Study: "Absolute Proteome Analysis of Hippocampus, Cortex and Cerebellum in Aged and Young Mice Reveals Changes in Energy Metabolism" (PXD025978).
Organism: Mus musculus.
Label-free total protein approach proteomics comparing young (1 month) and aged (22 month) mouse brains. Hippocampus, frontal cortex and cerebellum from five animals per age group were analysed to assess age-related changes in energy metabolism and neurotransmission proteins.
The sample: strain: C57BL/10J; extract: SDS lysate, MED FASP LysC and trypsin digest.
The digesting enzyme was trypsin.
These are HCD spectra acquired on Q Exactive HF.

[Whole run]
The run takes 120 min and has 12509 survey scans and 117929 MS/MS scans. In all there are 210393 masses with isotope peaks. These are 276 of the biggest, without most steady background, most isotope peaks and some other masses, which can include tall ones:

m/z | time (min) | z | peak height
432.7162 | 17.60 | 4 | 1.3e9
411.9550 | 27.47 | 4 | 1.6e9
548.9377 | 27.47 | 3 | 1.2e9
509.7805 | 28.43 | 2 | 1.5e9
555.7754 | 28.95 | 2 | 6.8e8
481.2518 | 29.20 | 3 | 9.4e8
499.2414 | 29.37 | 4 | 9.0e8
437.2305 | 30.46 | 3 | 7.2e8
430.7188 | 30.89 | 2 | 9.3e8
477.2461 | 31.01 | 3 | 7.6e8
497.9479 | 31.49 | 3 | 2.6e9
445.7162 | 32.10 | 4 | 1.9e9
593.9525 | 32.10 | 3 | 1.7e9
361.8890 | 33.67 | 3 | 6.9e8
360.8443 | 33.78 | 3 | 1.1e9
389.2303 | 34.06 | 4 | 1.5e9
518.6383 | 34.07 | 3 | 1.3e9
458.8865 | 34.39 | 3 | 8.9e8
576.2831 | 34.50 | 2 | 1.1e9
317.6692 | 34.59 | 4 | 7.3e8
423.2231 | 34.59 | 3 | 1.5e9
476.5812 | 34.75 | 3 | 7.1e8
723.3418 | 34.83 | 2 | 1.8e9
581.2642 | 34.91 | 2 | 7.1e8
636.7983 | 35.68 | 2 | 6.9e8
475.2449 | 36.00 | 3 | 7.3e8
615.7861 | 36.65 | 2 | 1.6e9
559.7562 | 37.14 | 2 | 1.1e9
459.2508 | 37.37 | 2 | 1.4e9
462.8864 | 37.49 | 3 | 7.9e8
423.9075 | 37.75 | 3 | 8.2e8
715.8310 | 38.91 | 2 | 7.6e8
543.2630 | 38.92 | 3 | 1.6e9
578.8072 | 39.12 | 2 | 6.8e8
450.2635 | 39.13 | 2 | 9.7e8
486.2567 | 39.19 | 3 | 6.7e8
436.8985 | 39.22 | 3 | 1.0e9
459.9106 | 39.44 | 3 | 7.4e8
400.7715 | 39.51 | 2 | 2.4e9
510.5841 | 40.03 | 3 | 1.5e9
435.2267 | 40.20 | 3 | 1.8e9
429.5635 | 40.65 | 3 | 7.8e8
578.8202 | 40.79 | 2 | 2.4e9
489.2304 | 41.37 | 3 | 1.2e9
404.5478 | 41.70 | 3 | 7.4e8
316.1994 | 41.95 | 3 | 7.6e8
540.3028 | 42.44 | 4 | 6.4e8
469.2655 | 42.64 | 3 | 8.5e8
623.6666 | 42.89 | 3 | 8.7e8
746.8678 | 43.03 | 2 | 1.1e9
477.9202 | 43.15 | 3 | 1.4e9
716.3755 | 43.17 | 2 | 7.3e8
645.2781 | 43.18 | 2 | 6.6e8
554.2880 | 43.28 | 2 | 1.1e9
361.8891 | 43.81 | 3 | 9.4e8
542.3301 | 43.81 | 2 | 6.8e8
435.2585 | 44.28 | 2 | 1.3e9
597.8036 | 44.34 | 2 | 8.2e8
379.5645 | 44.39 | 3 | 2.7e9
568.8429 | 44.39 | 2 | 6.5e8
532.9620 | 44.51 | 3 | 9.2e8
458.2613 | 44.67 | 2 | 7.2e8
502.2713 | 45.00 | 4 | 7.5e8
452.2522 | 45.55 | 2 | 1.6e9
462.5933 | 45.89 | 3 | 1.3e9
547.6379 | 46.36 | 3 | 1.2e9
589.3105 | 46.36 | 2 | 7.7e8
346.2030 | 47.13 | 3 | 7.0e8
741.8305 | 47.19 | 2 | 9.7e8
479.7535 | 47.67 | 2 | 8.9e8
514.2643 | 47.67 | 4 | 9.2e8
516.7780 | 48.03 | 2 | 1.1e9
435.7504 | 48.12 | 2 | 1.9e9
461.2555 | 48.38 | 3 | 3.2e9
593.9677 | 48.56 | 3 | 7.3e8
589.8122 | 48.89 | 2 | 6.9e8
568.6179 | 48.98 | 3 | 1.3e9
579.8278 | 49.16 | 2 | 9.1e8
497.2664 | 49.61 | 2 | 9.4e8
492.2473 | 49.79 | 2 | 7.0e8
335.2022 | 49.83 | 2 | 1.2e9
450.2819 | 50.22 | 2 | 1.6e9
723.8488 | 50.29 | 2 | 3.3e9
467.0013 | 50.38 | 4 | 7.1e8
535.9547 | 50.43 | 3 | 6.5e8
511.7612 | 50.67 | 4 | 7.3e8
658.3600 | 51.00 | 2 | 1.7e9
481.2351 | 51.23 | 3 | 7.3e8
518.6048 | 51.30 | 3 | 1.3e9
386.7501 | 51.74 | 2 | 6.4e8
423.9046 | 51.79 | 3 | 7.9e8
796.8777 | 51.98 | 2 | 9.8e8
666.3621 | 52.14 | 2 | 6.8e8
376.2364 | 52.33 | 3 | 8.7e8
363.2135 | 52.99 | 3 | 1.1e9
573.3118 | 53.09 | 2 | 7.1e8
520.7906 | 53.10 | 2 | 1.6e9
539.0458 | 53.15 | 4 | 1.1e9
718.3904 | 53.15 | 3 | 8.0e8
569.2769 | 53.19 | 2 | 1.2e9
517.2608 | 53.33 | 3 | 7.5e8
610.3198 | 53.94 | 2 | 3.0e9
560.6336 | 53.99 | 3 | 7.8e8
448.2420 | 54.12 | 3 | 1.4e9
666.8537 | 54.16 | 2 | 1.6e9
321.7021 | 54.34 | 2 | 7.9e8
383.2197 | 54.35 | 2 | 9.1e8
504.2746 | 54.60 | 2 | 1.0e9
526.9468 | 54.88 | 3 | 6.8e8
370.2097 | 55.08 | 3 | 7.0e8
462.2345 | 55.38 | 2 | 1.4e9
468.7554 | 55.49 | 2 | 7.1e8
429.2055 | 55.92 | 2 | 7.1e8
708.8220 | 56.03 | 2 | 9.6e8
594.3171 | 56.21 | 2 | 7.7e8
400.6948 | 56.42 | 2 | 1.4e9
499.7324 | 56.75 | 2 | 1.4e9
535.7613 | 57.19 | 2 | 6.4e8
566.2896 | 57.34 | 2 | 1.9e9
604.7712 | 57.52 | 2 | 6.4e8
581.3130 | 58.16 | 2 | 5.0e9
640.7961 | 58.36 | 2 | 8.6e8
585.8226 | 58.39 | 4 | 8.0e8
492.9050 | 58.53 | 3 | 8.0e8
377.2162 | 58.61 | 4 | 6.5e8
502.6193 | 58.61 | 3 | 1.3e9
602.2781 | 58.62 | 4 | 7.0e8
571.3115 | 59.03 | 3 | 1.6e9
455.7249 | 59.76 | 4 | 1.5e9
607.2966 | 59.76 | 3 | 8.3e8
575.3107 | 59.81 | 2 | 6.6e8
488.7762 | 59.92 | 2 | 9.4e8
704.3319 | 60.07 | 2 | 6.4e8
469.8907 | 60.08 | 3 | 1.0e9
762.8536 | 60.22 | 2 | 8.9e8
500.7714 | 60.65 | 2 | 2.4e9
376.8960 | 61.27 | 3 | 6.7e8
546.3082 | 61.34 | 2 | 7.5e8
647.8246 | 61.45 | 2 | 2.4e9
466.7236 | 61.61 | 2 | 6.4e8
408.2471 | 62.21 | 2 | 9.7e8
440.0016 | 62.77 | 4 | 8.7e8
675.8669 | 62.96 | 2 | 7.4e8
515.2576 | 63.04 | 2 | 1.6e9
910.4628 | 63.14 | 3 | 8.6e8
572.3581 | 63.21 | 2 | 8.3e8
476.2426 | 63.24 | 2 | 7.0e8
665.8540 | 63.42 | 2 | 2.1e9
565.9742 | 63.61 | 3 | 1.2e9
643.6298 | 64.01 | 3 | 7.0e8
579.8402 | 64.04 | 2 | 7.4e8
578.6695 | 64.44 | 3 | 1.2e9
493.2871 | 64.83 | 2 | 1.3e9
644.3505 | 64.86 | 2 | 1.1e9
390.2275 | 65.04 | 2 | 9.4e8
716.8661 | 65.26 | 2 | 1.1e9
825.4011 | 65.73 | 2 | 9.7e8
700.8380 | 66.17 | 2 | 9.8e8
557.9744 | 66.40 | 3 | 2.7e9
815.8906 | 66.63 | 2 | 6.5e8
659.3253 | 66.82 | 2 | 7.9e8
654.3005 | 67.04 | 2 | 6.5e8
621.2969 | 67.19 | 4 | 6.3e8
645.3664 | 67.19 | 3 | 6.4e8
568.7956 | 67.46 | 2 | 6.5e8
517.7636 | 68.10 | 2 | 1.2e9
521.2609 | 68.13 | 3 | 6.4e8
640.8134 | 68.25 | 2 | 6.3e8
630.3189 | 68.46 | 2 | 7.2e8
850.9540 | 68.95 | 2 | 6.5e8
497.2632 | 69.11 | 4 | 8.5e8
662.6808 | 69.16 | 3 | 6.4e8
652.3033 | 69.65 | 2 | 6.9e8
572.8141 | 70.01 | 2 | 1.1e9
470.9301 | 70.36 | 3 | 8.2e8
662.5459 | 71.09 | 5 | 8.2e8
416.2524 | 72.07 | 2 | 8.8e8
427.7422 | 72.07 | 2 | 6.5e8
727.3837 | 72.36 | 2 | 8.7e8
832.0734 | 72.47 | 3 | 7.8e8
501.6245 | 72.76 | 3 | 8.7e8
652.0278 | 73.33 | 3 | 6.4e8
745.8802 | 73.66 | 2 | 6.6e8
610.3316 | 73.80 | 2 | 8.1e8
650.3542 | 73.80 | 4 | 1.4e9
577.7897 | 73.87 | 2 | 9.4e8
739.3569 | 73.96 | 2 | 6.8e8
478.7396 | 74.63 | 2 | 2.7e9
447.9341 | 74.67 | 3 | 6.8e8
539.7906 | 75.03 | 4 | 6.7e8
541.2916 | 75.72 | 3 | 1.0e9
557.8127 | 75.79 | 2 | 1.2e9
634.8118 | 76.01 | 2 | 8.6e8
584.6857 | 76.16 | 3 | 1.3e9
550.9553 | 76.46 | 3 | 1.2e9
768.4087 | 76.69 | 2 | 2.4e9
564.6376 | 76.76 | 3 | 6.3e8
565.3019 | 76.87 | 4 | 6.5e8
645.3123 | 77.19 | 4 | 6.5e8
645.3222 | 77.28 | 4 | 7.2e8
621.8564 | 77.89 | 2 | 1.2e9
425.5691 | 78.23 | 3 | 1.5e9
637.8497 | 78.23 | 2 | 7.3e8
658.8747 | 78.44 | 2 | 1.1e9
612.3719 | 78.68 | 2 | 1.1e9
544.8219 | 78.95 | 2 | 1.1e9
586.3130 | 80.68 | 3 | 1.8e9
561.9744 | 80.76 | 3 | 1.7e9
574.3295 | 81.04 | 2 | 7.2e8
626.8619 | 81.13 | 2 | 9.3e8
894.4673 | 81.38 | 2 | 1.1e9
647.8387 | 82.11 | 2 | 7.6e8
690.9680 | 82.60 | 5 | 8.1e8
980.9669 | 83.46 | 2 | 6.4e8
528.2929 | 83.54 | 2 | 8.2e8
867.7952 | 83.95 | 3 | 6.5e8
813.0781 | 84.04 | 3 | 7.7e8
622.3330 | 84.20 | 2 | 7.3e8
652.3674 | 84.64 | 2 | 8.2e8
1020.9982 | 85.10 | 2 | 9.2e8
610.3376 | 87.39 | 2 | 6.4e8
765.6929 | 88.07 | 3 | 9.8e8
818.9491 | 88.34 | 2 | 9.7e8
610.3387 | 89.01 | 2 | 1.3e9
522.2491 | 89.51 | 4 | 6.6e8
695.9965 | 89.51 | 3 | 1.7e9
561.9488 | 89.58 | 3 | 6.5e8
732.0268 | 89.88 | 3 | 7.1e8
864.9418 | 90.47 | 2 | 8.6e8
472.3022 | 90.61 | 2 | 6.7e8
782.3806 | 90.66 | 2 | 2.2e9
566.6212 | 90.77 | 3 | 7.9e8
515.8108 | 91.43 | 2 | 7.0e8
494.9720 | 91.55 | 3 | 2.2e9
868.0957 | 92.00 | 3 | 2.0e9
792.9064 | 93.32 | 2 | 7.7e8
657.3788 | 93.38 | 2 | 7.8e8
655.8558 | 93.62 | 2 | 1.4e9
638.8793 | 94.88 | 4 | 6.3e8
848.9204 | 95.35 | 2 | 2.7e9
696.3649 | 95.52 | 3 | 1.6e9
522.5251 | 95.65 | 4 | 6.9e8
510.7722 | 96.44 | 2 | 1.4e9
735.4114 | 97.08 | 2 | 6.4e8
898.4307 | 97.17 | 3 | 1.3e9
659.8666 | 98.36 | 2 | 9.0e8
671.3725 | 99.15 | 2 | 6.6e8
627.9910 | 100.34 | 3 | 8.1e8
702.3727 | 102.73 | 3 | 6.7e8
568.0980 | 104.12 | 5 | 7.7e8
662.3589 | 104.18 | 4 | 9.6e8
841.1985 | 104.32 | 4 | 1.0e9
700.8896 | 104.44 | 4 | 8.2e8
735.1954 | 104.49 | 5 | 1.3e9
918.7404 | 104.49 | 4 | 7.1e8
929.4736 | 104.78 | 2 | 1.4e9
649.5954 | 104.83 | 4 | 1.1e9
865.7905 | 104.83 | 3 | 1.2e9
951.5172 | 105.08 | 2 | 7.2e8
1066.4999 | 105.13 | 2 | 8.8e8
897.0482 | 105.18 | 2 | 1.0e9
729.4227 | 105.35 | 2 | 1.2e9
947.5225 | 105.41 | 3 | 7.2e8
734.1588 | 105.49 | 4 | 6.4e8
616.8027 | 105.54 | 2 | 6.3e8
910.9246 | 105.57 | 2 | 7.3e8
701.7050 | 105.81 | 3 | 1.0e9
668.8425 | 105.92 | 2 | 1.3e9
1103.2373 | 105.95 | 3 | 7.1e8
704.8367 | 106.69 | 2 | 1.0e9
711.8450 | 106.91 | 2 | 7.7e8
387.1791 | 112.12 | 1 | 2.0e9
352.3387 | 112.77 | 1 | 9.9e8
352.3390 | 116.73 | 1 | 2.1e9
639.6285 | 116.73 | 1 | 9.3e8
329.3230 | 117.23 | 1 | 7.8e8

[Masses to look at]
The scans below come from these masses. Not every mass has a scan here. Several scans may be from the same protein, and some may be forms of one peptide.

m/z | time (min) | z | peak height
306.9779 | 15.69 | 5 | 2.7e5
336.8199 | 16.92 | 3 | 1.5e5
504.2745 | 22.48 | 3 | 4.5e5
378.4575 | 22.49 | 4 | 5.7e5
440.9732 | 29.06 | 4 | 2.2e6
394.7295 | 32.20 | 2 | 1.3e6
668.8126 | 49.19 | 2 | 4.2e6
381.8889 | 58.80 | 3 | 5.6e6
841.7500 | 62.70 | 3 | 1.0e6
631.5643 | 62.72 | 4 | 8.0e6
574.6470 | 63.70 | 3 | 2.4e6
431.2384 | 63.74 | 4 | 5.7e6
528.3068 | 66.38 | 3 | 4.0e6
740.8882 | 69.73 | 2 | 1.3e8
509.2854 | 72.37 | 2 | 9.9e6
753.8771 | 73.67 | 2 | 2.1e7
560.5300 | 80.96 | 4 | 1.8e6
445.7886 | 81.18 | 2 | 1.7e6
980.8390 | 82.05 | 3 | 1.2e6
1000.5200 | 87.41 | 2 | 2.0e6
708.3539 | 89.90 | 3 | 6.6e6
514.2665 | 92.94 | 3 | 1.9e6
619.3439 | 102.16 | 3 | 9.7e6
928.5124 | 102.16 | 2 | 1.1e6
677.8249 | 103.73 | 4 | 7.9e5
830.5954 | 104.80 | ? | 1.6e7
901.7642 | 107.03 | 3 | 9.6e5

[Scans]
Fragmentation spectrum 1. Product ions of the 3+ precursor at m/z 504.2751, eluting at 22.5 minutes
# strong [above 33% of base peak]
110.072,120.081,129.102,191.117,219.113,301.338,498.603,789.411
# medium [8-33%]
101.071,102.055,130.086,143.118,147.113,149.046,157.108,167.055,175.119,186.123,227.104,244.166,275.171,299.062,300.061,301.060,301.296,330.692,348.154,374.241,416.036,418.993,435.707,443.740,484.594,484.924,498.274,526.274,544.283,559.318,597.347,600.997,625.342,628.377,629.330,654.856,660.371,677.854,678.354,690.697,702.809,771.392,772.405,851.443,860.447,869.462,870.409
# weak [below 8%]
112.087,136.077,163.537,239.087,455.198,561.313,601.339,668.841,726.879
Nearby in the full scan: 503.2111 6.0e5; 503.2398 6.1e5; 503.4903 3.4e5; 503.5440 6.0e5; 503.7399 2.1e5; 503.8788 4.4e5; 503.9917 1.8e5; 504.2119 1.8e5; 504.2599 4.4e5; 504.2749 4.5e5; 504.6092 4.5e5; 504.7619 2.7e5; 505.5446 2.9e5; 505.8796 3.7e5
Fragment assignments:
175.119: y1
561.313: y4
660.371: y5
330.692: y5^2+
789.411: y6
443.740: y7^2+
629.330: y11^2+
677.854: y12^2+
526.274: b5
625.342: b6
851.443: b8
668.841: b12^2+
157.108: y1-H2O
544.283: y4-NH3
772.405: y6-NH3
869.462: y7-NH3
597.347: a6
498.274: p-H2O^3+
498.603: p-NH3^3+
101.071: Q immonium
102.055: E immonium
112.087: R-NH3 immonium
678.354: y12^2+ M+1
ID: RPGSQVPEVTRER (0.99)
Source protein: Disheveled-associated activator of morphogenesis 2 (Daam2, Q80U19)

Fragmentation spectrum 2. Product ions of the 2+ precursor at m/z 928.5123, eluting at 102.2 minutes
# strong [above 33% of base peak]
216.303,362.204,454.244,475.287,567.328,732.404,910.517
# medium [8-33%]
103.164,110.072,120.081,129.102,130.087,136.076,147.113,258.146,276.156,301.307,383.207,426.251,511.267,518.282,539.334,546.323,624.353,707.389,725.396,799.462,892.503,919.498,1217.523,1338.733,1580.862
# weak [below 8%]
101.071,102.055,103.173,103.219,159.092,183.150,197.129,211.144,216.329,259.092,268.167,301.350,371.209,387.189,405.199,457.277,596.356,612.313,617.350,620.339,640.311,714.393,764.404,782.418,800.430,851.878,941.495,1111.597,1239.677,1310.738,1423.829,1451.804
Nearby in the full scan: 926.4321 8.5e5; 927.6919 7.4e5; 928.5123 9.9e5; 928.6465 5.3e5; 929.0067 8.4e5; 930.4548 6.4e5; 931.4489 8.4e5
Fragment assignments:
147.113: y1
276.156: y2
405.199: y3
518.282: y4
617.350: y5
799.462: y15^2+
259.092: b2
941.495: b8
1111.597: b10
1239.677: b12
620.339: b12^2+
1338.733: b13
1451.804: b14
1580.862: b15
129.102: y1-H2O
130.087: y1-NH3
258.146: y2-H2O
387.189: y3-H2O
782.418: b15-NH3^2+
102.055: a1
1310.738: a13
1423.829: a14
919.498: p-H2O^2+
101.071: Q immonium
ID: EEVSQLVRGLGAVLEEK (0.98)
Source protein: Tripartite motif-containing protein 46 (Trim46, Q7TNM2)

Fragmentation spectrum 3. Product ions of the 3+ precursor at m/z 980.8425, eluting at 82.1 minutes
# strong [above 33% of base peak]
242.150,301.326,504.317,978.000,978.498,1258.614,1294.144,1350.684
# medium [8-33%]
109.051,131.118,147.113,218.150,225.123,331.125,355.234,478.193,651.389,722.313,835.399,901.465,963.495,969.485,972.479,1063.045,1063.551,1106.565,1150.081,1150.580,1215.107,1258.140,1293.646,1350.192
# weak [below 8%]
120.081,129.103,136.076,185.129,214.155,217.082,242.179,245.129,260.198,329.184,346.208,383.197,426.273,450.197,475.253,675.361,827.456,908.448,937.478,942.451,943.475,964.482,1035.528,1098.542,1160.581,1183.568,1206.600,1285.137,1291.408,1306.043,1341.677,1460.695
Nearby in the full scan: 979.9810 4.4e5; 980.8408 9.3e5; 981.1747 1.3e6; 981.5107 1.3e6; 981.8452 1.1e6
Fragment assignments:
147.113: y1
218.150: y2
346.208: y3
475.253: y4
675.361: y6
901.465: y8
1160.581: y11
978.000: y18^2+
1063.045: y20^2+
1106.565: y21^2+
1150.081: y22^2+
1258.140: y24^2+
1293.646: y25^2+
1350.192: y26^2+
242.150: b2
355.234: b3
426.273: b4
129.103: y1-H2O
329.184: y3-NH3
1285.137: y25-NH3^2+
1341.677: y26-NH3^2+
225.123: b2-NH3
969.485: b10-NH3
1350.684: b13-H2O
214.155: a2
185.129: int. IA
217.082: int. SE
978.498: y18^2+ M+1
1063.551: y20^2+ M+1
1150.580: y22^2+ M+1
1294.144: y25^2+ M+1
ID: IQIASESSGIPERPCVLTGTPESIEQAK (0.90)
Source protein: Far upstream element (FUSE) binding protein 3 (Fubp3, Q3TIX6)

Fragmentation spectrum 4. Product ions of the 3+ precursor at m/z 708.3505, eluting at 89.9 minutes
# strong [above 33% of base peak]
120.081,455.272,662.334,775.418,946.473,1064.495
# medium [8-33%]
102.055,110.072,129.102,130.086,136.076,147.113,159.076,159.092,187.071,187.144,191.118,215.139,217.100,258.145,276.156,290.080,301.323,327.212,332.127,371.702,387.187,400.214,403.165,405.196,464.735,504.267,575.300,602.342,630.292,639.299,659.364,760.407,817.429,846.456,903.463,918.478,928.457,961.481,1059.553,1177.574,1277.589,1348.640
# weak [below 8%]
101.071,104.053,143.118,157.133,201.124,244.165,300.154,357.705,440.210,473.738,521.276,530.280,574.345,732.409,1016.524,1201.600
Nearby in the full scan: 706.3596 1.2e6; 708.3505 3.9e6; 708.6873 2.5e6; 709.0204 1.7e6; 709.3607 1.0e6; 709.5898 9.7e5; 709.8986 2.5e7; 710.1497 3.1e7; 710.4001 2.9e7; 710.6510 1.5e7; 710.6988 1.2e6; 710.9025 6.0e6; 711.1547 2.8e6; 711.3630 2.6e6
Fragment assignments:
147.113: y1
276.156: y2
405.196: y3
504.267: y4
575.300: y5
662.334: y6
775.418: y7
846.456: y8
961.481: y9
1064.495: y10
1177.574: y11
327.212: b3
455.272: b4
602.342: b5
659.364: b6
760.407: b7
817.429: b8
946.473: b9
473.738: b9^2+
1059.553: b10
530.280: b10^2+
1277.589: b12
639.299: b12^2+
1348.640: b13
129.102: y1-H2O
130.086: y1-NH3
258.145: y2-H2O
387.187: y3-H2O
371.702: b7-H2O^2+
400.214: b8-H2O^2+
928.457: b9-H2O
464.735: b9-H2O^2+
521.276: b10-H2O^2+
630.292: b12-H2O^2+
574.345: a5
732.409: a7
918.478: a9
159.076: int. GT
187.071: int. GE
201.124: int. IS
217.100: int. LC
290.080: int. CDA
300.154: int. GEL
332.127: int. LCD
403.165: int. GELC
101.071: Q immonium
102.055: E immonium
120.081: F immonium
ID: RAVQFGTGELCDAISAVEEK (0.99)
Source protein: KIF-binding protein (Kifbp, Q6ZPU9)

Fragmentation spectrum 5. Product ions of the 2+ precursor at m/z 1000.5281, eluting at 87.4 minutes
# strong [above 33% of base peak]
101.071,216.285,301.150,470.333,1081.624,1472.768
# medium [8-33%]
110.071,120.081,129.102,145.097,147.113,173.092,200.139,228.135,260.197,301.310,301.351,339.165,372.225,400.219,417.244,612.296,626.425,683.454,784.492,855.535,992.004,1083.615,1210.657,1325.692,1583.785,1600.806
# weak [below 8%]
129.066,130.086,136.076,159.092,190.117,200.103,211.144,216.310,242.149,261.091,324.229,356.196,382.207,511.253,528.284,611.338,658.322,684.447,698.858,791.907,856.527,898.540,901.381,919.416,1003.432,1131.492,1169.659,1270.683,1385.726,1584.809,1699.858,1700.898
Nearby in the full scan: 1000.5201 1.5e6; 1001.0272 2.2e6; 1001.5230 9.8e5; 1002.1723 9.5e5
Fragment assignments:
147.113: y1
260.197: y2
898.540: y9
1169.659: y12
1270.683: y13
1385.726: y14
242.149: b2
129.102: y1-H2O
130.086: y1-NH3
901.381: b8-NH3
101.071: a1
992.004: p-NH3^2+
ID: QLMELDTSPSPSAQVVGLK (0.85)
Source protein: Oxysterol-binding protein-related protein 3 (Osbpl3, Q9DBS9)

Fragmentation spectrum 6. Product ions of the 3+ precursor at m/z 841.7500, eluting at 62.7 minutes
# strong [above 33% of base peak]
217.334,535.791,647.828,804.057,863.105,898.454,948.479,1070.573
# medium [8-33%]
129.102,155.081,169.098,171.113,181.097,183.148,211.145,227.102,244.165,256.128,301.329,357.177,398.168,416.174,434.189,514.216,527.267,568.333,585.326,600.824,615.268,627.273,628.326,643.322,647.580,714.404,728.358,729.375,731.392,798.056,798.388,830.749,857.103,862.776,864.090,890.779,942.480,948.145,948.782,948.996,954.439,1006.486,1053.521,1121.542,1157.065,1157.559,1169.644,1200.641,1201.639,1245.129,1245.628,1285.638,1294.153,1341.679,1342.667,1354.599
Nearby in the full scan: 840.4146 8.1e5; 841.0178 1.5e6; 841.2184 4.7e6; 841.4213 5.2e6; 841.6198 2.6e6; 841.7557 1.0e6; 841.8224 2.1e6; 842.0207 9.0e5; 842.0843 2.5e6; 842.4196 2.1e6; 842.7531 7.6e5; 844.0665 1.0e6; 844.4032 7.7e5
Fragment assignments:
568.333: y4
731.392: y5
1070.573: y8
535.791: y8^2+
1169.644: y9
585.326: y9^2+
1341.679: y11
898.454: y15^2+
1006.486: y17^2+
1121.542: y19^2+
1157.065: y20^2+
804.057: y21^3+
211.145: b2
728.358: b7
954.439: b9
1053.521: b10
1354.599: b13
129.102: y1-H2O
527.267: y8-NH3^2+
183.148: a2
514.216: int. PATED
615.268: int. PATEDT
1157.559: y20^2+ M+1
ID: IPATEDTPEVEGDVPELYHQRK (0.99)
Source protein: KIF-binding protein (Kifbp, Q6ZPU9)

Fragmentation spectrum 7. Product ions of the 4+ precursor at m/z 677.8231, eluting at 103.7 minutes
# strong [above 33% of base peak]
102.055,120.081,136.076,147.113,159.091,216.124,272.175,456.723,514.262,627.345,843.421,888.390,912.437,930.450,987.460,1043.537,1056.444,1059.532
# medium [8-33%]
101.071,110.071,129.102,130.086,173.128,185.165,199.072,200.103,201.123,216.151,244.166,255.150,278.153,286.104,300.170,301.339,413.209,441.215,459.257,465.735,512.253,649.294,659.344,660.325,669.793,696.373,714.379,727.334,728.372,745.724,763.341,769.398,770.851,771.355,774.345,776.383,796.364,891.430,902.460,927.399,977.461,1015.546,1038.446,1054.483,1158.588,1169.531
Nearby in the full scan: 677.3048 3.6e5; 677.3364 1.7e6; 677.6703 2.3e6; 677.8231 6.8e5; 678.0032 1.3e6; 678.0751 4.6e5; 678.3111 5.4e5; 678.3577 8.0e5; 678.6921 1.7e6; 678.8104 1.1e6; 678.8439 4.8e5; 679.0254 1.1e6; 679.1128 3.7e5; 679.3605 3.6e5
Fragment assignments:
147.113: y1
770.851: y12^2+
728.372: b6
891.430: b7
1054.483: b8
129.102: y1-H2O
130.086: y1-NH3
101.071: Q immonium
102.055: E immonium
110.071: H immonium
120.081: F immonium
136.076: Y immonium
771.355: y12^2+ M+1
ID: VYTHNLYYLAQVYQHMEMFEK with an M+1 precursor (0.65)
Source protein: KIF-binding protein (Kifbp, Q6ZPU9), if the peptide is right

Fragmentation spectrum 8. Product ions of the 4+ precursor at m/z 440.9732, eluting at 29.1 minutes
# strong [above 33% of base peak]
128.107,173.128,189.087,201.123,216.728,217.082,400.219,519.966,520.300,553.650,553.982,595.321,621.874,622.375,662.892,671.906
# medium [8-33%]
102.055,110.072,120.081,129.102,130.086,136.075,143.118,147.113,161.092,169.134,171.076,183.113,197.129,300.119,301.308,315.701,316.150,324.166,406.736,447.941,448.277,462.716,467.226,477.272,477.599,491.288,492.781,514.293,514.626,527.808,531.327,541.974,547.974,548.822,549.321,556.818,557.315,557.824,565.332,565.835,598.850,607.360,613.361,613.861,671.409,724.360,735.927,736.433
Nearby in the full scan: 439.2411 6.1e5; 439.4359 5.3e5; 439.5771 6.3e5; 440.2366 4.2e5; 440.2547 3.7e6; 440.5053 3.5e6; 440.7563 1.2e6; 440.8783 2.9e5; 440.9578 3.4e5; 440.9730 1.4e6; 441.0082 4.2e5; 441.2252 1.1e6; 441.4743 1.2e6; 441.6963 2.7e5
Fragment assignments:
147.113: y1
595.321: y4
724.360: y5
197.129: b2
324.166: b6^2+
462.716: b8^2+
129.102: y1-H2O
130.086: y1-NH3
169.134: a2
102.055: E immonium
110.072: H immonium
136.075: Y immonium
ID: PVANHQYNIEYERK (0.85)
Source protein: General transcription factor IIF subunit 2 (Gtf2f2, Q8R0A0)

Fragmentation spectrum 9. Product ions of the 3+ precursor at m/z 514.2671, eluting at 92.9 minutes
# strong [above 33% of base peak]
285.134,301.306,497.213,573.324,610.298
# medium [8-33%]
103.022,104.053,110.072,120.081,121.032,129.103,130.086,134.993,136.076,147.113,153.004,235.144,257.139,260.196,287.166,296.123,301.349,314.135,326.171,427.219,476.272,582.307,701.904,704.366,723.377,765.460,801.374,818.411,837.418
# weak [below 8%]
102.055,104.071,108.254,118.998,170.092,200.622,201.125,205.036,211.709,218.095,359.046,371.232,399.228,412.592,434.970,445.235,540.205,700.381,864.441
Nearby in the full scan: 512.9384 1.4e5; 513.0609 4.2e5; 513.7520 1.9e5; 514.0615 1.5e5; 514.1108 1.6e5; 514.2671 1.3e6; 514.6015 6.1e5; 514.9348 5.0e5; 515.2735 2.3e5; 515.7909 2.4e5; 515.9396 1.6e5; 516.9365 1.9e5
Fragment assignments:
147.113: y1
260.196: y2
476.272: y4
573.324: y5
287.166: y5^2+
704.366: y6
818.411: y7
285.134: b2
497.213: b4
610.298: b5
723.377: b6
837.418: b7
129.103: y1-H2O
130.086: y1-NH3
371.232: y3-H2O
801.374: y7-NH3
257.139: a2
582.307: a5
296.123: int. PSE-H2O
314.135: int. PSE
326.171: int. PDI
427.219: int. PSEL
102.055: E immonium
104.053: M immonium
110.072: H immonium
120.081: F immonium
ID: HFPDILNMPSELK (0.99)
Source protein: Disheveled-associated activator of morphogenesis 2 (Daam2, Q80U19)

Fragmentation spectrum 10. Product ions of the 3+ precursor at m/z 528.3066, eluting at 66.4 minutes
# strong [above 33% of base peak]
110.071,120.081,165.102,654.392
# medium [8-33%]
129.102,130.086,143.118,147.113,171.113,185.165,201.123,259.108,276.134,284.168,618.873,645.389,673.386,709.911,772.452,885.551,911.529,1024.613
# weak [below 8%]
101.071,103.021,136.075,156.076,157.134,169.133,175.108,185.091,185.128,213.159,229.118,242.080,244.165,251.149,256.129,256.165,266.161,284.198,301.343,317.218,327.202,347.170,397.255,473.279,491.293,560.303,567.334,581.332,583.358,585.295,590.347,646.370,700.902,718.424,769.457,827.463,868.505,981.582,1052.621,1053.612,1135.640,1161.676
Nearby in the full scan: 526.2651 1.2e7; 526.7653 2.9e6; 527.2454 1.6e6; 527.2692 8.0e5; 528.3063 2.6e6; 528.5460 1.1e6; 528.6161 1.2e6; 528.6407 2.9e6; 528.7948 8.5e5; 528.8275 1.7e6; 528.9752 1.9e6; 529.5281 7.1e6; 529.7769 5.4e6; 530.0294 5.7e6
Fragment assignments:
147.113: y1
284.168: y2
397.255: y3
868.505: y7
981.582: y8
491.293: y8^2+
1052.621: y9
583.358: y10^2+
618.873: y11^2+
654.392: y12^2+
718.424: y13^2+
276.134: b2
347.170: b3
129.102: y1-H2O
130.086: y1-NH3
266.161: y2-H2O
645.389: y12-H2O^2+
259.108: b2-NH3
585.295: b6-NH3
157.134: int. AL-CO
185.128: int. AL
201.123: int. LS
229.118: int. VE
251.149: int. LH
256.165: int. AAL
327.202: int. AALA
101.071: Q immonium
110.071: H immonium
120.081: F immonium
ID: FQAALALSRVELHK (0.99)
Source protein: KIF-binding protein (Kifbp, Q6ZPU9)
Looks chimeric with: AVIVLNEGIK (2+), giving b2 171.113, b3 284.198, y3 317.218, y5 560.303, y6 673.386, y7 772.452

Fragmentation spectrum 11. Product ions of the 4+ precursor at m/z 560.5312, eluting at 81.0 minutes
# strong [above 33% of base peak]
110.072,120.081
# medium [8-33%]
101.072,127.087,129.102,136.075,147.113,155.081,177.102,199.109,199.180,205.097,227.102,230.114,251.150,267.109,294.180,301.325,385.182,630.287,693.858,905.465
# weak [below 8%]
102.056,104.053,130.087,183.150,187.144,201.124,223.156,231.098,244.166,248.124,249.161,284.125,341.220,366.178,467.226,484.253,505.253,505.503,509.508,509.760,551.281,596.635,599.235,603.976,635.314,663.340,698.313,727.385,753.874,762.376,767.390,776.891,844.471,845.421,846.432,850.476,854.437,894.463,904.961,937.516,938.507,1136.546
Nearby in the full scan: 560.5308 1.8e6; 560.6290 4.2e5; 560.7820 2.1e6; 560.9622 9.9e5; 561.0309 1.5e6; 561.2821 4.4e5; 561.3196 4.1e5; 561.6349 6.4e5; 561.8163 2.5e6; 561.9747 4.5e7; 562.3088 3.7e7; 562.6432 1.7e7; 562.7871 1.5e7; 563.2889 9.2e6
Fragment assignments:
248.124: y2
385.182: y3
484.253: y4
762.376: y12^2+
854.437: y14^2+
904.961: y15^2+
509.508: y17^4+
205.097: b2
102.056: y1-H2O
230.114: y2-H2O
231.098: y2-NH3
467.226: y4-NH3
177.102: a2
127.087: int. GP-CO
155.081: int. GP
199.109: int. PE-CO
227.102: int. PE
267.109: int. HE
284.125: int. GPE
366.178: int. HEV
101.072: Q immonium
104.053: M immonium
110.072: H immonium
120.081: F immonium
509.760: y17^4+ M+1
905.465: y15^2+ M+1
ID: FGPETAIPRELMFHEVHQT (0.90)
Source protein: Coenzyme Q-binding protein COQ10 homolog B, mitochondrial (Coq10a, E9Q3H6)

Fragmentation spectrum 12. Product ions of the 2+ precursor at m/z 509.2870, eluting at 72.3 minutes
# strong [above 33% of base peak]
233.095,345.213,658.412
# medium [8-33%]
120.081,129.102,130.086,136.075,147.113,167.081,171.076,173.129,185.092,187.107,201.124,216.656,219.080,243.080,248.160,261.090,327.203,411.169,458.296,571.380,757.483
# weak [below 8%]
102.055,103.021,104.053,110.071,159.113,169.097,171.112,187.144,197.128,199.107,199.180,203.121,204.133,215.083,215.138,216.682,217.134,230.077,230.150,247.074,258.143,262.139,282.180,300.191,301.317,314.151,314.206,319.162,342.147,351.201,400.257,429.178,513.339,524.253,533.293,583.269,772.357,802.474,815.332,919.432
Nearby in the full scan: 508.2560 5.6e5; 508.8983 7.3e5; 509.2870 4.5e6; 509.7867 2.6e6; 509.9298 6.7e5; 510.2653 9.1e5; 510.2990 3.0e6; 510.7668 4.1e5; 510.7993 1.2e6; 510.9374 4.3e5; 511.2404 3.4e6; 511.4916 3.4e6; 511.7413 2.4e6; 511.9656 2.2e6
Fragment assignments:
147.113: y1
248.160: y2
345.213: y3
458.296: y4
571.380: y5
658.412: y6
757.483: y7
261.090: b2
129.102: y1-H2O
130.086: y1-NH3
230.150: y2-H2O
327.203: y3-H2O
243.080: b2-H2O
342.147: b3-H2O
429.178: b4-H2O
102.055: a1
233.095: a2
159.113: int. VS-CO
169.097: int. VS-H2O
171.112: int. PT-CO
173.129: int. SL-CO
187.107: int. VS
199.107: int. PT
201.124: int. SL
282.180: int. VSL-H2O
300.191: int. VSL
314.206: int. SLL
104.053: M immonium
ID: EMVSLLPTK (0.99)
Source protein: KIF-binding protein (Kifbp, Q6ZPU9)

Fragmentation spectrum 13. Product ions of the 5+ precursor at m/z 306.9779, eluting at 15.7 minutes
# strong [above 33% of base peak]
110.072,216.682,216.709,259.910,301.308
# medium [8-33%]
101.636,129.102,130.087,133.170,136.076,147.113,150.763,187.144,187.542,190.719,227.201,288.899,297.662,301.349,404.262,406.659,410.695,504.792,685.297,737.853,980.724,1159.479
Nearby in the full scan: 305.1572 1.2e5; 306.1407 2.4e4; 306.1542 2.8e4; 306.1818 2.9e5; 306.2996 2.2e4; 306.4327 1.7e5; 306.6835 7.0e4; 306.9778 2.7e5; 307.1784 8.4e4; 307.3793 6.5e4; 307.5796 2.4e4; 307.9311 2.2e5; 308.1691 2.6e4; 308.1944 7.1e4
Fragment assignments: none
ID: no peptide assigned

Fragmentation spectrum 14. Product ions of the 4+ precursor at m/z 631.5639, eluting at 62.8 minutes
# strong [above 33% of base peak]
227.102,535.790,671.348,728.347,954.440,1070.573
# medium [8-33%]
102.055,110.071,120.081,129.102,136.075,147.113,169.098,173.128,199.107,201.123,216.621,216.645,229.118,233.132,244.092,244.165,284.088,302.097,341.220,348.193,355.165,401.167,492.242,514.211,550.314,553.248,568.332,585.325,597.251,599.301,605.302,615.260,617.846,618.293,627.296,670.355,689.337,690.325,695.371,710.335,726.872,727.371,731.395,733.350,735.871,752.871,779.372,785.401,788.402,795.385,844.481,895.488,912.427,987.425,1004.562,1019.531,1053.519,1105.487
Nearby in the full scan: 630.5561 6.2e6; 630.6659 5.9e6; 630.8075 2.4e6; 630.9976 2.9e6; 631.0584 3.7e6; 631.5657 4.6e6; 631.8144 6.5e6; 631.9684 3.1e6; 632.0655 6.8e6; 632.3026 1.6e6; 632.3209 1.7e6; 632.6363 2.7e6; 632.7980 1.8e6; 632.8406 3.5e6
The same neutral mass as scan 6, in a different charge state and at about the same time. Recurring here: that scan's b7, b9, b10, y4, y5, y8, y8^2+ and y9^2+.
Fragment assignments:
147.113: y1
568.332: y4
731.395: y5
844.481: y6
1070.573: y8
535.790: y8^2+
585.325: y9^2+
671.348: y11^2+
735.871: y12^2+
785.401: y13^2+
599.301: y15^3+
627.296: b6
728.347: b7
954.440: b9
1053.519: b10
129.102: y1-H2O
710.335: b7-H2O
169.098: int. PA
199.107: int. TP
201.123: int. EV-CO
227.102: int. PE
229.118: int. EV
284.088: int. EGD-H2O
302.097: int. EGD
401.167: int. VEGD
514.211: int. PATED
615.260: int. PATEDT
102.055: E immonium
110.071: H immonium
136.075: Y immonium
ID: IPATEDTPEVEGDVPELYHQRK (0.99)
Source protein: KIF-binding protein (Kifbp, Q6ZPU9)

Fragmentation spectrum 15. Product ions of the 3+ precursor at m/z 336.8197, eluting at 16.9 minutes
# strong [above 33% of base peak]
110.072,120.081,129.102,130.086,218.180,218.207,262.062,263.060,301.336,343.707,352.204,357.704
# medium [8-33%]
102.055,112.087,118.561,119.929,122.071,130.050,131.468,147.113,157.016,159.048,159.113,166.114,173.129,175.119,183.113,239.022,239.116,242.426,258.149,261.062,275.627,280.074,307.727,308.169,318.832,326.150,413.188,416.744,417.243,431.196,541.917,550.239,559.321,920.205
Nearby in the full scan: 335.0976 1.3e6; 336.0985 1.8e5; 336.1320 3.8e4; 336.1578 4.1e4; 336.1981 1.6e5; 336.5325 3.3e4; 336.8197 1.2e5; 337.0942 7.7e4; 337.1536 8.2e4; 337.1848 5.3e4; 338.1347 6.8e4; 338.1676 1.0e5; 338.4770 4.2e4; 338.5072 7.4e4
Fragment assignments:
147.113: y1
413.188: y3
550.239: y4
275.627: y4^2+
326.150: y5^2+
129.102: y1-H2O
130.086: y1-NH3
431.196: y7-H2O^2+
102.055: a1
110.072: H immonium
ID: EEVTHYCK (0.98)
Source protein: Tripartite motif-containing protein 46 (Trim46, Q7TNM2)

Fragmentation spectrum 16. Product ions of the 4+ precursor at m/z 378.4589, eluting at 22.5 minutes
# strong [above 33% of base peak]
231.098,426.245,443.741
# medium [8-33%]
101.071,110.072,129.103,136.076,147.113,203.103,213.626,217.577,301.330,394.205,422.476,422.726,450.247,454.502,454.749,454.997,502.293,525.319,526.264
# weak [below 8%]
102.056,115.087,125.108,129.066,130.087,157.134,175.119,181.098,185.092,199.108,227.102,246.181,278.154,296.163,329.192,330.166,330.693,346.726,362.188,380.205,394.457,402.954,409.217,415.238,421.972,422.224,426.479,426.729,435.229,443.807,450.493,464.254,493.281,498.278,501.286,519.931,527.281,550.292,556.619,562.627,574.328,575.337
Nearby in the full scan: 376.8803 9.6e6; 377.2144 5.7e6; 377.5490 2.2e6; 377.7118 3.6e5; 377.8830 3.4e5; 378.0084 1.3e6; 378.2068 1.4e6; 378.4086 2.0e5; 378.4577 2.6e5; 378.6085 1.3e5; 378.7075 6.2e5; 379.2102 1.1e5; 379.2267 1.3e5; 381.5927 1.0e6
Same neutral mass as scan 1, in a different charge state and at about the same time. The peaks in common include scan 1's y1, y5^2+ and y7^2+.
Fragment assignments:
175.119: y1
330.693: y5^2+
443.741: y7^2+
296.163: y7^3+
435.229: y7-NH3^2+
380.205: b4-H2O
101.071: Q immonium
102.056: E immonium
ID: RPGSQVPEVTRER (0.90)
Source protein: Disheveled-associated activator of morphogenesis 2 (Daam2, Q80U19)

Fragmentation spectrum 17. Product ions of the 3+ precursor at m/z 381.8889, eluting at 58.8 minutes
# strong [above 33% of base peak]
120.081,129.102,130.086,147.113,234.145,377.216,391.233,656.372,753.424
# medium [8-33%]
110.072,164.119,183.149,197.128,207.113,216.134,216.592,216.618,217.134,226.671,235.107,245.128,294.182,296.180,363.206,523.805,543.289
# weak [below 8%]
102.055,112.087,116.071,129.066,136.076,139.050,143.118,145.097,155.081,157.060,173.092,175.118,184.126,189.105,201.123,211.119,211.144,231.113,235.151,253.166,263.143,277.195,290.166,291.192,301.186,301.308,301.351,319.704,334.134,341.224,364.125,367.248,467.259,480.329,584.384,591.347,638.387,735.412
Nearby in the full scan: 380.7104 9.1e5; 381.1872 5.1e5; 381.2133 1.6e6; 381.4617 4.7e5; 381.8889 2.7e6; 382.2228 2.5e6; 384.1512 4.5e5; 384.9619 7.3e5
Fragment assignments:
147.113: y1
294.182: y2
391.233: y3
467.259: y8^2+
523.805: y9^2+
211.144: b2
367.248: b3
184.126: b3^2+
480.329: b4
291.192: b5^2+
319.704: b6^2+
753.424: b7
377.216: b7^2+
129.102: y1-H2O
130.086: y1-NH3
175.118: b3-H2O^2+
735.412: b7-H2O
183.149: a2
217.134: int. PF-CO
245.128: int. PF
112.087: R-NH3 immonium
120.081: F immonium
ID: PLRITGDPFK (0.99)
Source protein: Far upstream element (FUSE) binding protein 3 (Fubp3, Q3TIX6)

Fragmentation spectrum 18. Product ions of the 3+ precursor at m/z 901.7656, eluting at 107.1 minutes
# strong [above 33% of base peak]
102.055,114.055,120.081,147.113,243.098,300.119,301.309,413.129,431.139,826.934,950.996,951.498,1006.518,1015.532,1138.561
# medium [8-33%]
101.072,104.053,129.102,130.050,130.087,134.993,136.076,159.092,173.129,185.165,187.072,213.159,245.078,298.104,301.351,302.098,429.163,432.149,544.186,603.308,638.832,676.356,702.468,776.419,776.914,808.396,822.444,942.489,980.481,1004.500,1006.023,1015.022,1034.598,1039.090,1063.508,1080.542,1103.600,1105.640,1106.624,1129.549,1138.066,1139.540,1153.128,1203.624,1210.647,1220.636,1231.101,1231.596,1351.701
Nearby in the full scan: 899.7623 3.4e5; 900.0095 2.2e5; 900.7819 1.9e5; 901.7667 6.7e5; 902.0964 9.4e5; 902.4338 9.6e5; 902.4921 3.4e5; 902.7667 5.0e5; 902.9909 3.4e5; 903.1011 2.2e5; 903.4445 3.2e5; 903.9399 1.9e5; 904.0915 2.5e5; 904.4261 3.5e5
Fragment assignments:
147.113: y1
822.444: y7
1034.598: y9
1105.640: y10
1351.701: y12
676.356: y12^2+
776.419: y14^2+
826.934: y15^2+
950.996: y17^2+
1015.022: y18^2+
1080.542: y19^2+
1138.066: y20^2+
1231.101: y22^2+
114.055: b1
243.098: b2
300.119: b3
429.163: b4
544.186: b5
129.102: y1-H2O
130.087: y1-NH3
1203.624: y11-NH3
942.489: y17-NH3^2+
1006.023: y18-H2O^2+
1006.518: y18-NH3^2+
1129.549: y20-NH3^2+
185.165: int. LV-CO
187.072: int. EG
213.159: int. LV
245.078: int. ED
302.098: int. GED
431.139: int. EGED
101.072: Q immonium
102.055: E immonium
104.053: M immonium
120.081: F immonium
776.914: y14^2+ M+1
951.498: y17^2+ M+1
1231.596: y22^2+ M+1
ID: [Acetyl]-AEGEDMQTFTSIMDALVRISTSMK (0.90)
Source protein: Tripartite motif-containing protein 46 (Trim46, Q7TNM2)

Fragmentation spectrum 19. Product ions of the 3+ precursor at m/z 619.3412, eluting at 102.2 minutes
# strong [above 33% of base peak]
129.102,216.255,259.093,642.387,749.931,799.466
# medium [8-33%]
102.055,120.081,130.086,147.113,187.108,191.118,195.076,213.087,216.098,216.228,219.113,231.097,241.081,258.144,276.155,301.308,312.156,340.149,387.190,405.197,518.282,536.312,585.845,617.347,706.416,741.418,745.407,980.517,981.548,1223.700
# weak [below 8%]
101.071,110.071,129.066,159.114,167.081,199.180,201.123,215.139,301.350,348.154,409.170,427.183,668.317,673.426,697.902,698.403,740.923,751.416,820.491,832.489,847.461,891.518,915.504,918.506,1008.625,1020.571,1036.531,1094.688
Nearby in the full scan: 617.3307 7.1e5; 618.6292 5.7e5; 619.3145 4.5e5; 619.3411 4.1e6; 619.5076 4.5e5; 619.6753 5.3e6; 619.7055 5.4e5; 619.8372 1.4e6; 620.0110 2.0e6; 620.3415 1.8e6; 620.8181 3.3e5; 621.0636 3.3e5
Same neutral mass as scan 2, in a different charge state and at about the same time. Recurring here: that scan's b2, y1, y2, y3, y4, y5 and y15^2+.
Fragment assignments:
147.113: y1
276.155: y2
405.197: y3
518.282: y4
617.347: y5
745.407: y7
536.312: y10^2+
585.845: y11^2+
642.387: y12^2+
706.416: y13^2+
749.931: y14^2+
799.466: y15^2+
259.093: b2
129.102: y1-H2O
130.086: y1-NH3
258.144: y2-H2O
387.190: y3-H2O
697.902: y13-NH3^2+
740.923: y14-H2O^2+
741.418: y14-NH3^2+
241.081: b2-H2O
340.149: b3-H2O
427.183: b4-H2O
980.517: b9-H2O
102.055: a1
231.097: a2
129.066: int. GA
159.114: int. VS-CO
187.108: int. VS
216.098: int. SQ
101.071: Q immonium
698.403: y13-NH3^2+ M+1
ID: EEVSQLVRGLGAVLEEK (0.99)
Source protein: Tripartite motif-containing protein 46 (Trim46, Q7TNM2)

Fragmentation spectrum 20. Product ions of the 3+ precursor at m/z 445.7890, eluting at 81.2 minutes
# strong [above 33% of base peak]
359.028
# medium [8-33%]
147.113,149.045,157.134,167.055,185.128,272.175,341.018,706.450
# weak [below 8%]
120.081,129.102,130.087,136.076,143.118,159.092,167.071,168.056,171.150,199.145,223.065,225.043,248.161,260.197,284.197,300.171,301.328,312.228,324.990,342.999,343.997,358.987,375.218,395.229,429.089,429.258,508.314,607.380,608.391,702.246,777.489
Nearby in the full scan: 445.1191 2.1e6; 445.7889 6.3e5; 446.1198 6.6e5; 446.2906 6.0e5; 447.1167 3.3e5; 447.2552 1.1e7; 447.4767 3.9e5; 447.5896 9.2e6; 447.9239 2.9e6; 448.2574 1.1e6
Fragment assignments: none
ID: not identified

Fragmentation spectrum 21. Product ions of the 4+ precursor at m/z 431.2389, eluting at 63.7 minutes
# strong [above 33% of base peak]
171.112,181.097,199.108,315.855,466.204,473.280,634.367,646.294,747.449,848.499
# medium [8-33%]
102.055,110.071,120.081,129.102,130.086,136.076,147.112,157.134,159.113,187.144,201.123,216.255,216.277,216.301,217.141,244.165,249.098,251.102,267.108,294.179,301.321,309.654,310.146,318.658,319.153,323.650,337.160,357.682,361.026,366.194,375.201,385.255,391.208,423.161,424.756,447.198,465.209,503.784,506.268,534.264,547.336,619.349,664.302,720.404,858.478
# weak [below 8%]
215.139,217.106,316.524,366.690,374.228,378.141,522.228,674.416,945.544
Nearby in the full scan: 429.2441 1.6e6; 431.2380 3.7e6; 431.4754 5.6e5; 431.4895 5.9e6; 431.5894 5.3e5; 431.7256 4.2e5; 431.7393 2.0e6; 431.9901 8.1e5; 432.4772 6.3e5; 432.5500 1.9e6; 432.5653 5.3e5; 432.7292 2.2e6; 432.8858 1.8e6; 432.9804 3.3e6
Fragment assignments:
147.112: y1
244.165: y2
547.336: y4
634.367: y5
747.449: y6
374.228: y6^2+
848.499: y7
424.756: y7^2+
945.544: y8
473.280: y8^2+
315.855: y8^3+
337.160: b3
466.204: b4
664.302: b6
129.102: y1-H2O
130.086: y1-NH3
319.153: b3-H2O
646.294: b6-H2O
323.650: b6-H2O^2+
171.112: int. PT-CO
181.097: int. PT-H2O
187.144: int. TL-CO
199.108: int. PT
201.123: int. LS
215.139: int. TL
249.098: int. HE-H2O
267.108: int. HE
391.208: int. SFR
465.209: int. HEPT
102.055: E immonium
110.071: H immonium
120.081: F immonium
ID: AQHEPTLPTLSFRPK (0.99)
Source protein: Tripartite motif-containing protein 46 (Trim46, Q7TNM2)

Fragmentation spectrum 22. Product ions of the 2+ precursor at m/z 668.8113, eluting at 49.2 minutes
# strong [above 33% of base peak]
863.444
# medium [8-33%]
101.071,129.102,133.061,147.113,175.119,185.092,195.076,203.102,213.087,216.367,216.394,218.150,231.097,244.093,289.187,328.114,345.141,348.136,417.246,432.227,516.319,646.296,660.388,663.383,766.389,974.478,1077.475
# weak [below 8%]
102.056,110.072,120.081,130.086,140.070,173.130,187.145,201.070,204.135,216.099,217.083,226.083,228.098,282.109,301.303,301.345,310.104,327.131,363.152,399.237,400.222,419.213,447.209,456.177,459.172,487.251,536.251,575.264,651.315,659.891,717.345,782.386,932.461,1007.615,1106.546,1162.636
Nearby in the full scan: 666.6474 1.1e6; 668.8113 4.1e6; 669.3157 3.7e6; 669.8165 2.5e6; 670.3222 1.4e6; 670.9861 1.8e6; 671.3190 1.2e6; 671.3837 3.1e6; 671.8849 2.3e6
Fragment assignments:
147.113: y1
218.150: y2
289.187: y3
417.246: y4
516.319: y5
663.383: y6
766.389: y7
863.444: y8
432.227: y8^2+
231.097: b2
129.102: y1-H2O
130.086: y1-NH3
399.237: y4-H2O
400.222: y4-NH3
974.478: y9-NH3
213.087: b2-H2O
328.114: b3-H2O
456.177: b4-H2O
102.056: a1
203.102: a2
201.070: int. PC
216.099: int. DQ-CO
217.083: int. TD
244.093: int. DQ
327.131: int. TDQ-H2O
345.141: int. TDQ
348.136: int. PCF
447.209: int. PCFV
575.264: int. PCFVQ
101.071: Q immonium
120.081: F immonium
ID: ETDQPCFVQAAK (0.99)
Source protein: Tripartite motif-containing protein 46 (Trim46, Q7TNM2)

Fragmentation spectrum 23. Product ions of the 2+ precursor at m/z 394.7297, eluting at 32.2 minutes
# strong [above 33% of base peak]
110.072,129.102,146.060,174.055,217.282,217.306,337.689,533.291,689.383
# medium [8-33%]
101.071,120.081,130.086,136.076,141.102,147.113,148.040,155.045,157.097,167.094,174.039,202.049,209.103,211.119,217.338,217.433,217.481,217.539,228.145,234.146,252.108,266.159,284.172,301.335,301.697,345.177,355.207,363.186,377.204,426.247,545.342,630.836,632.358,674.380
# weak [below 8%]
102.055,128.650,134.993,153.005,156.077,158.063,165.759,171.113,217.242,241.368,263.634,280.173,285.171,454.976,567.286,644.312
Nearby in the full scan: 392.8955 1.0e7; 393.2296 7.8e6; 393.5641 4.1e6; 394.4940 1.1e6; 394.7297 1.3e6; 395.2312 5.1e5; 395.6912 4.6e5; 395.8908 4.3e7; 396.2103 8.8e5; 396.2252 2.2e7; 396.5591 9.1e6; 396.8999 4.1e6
Fragment assignments:
147.113: y1
234.146: y2
363.186: y3
533.291: y5
632.358: y6
689.383: y7
157.097: b2
130.086: y1-NH3
345.177: y3-H2O
129.102: a2
102.055: E immonium
ID: VGVGLESK (0.99)
Source protein: Tripartite motif-containing protein 46 (Trim46, Q7TNM2)

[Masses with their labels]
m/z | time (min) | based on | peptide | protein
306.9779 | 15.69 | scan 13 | unknown | -
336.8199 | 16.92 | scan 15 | EEVTHYCK | Trim46
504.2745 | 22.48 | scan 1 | RPGSQVPEVTRER | Daam2
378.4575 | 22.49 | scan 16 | RPGSQVPEVTRER | Daam2
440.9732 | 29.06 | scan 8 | PVANHQYNIEYERK | Gtf2f2
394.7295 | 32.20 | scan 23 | VGVGLESK | Trim46
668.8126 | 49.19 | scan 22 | ETDQPCFVQAAK | Trim46
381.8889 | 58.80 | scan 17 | PLRITGDPFK | Fubp3
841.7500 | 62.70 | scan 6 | IPATEDTPEVEGDVPELYHQRK | Kifbp
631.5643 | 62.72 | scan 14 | IPATEDTPEVEGDVPELYHQRK | Kifbp
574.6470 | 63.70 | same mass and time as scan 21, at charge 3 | AQHEPTLPTLSFRPK | Trim46
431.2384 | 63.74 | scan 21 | AQHEPTLPTLSFRPK | Trim46
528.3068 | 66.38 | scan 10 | FQAALALSRVELHK | Kifbp
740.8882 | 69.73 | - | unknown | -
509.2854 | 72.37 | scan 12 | EMVSLLPTK | Kifbp
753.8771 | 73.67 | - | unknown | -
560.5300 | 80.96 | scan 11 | FGPETAIPRELMFHEVHQT | Coq10a
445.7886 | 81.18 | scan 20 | unknown | -
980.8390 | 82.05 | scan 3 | IQIASESSGIPERPCVLTGTPESIEQAK | Fubp3
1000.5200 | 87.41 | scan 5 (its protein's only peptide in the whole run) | QLMELDTSPSPSAQVVGLK | Osbpl3 (rests on one peptide)
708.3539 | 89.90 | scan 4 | RAVQFGTGELCDAISAVEEK | Kifbp
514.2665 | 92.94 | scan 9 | HFPDILNMPSELK | Daam2
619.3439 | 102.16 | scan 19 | EEVSQLVRGLGAVLEEK | Trim46
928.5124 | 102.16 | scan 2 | EEVSQLVRGLGAVLEEK | Trim46
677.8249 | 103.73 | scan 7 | VYTHNLYYLAQVYQHMEMFEK with an M+1 precursor (uncertain) | Kifbp, if the peptide is right
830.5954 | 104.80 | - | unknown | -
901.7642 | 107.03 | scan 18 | [Acetyl]-AEGEDMQTFTSIMDALVRISTSMK | Trim46

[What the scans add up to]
- Scans 1, 9 and 16: 2 peptides of Disheveled-associated activator of morphogenesis 2 (Daam2, Q80U19). These scans cover residues 900-912 and 1096-1108 of its 1115 residues.
- Scans 2, 15, 18, 19, 21, 22 and 23: 6 peptides of Tripartite motif-containing protein 46 (Trim46, Q7TNM2). These scans cover residues 2-25, 209-223, 232-239, 311-327, 372-383 and 607-614 of its 759 residues.
- Scans 3 and 17: 2 peptides of Far upstream element (FUSE) binding protein 3 (Fubp3, Q3TIX6). These scans cover residues 111-138 and 211-220 of its 575 residues.
- Scans 4, 6, 10, 12 and 14: 4 peptides of KIF-binding protein (Kifbp, Q6ZPU9). These scans cover residues 13-26, 282-303, 357-376 and 598-606 of its 617 residues. Scan 7 may belong here too.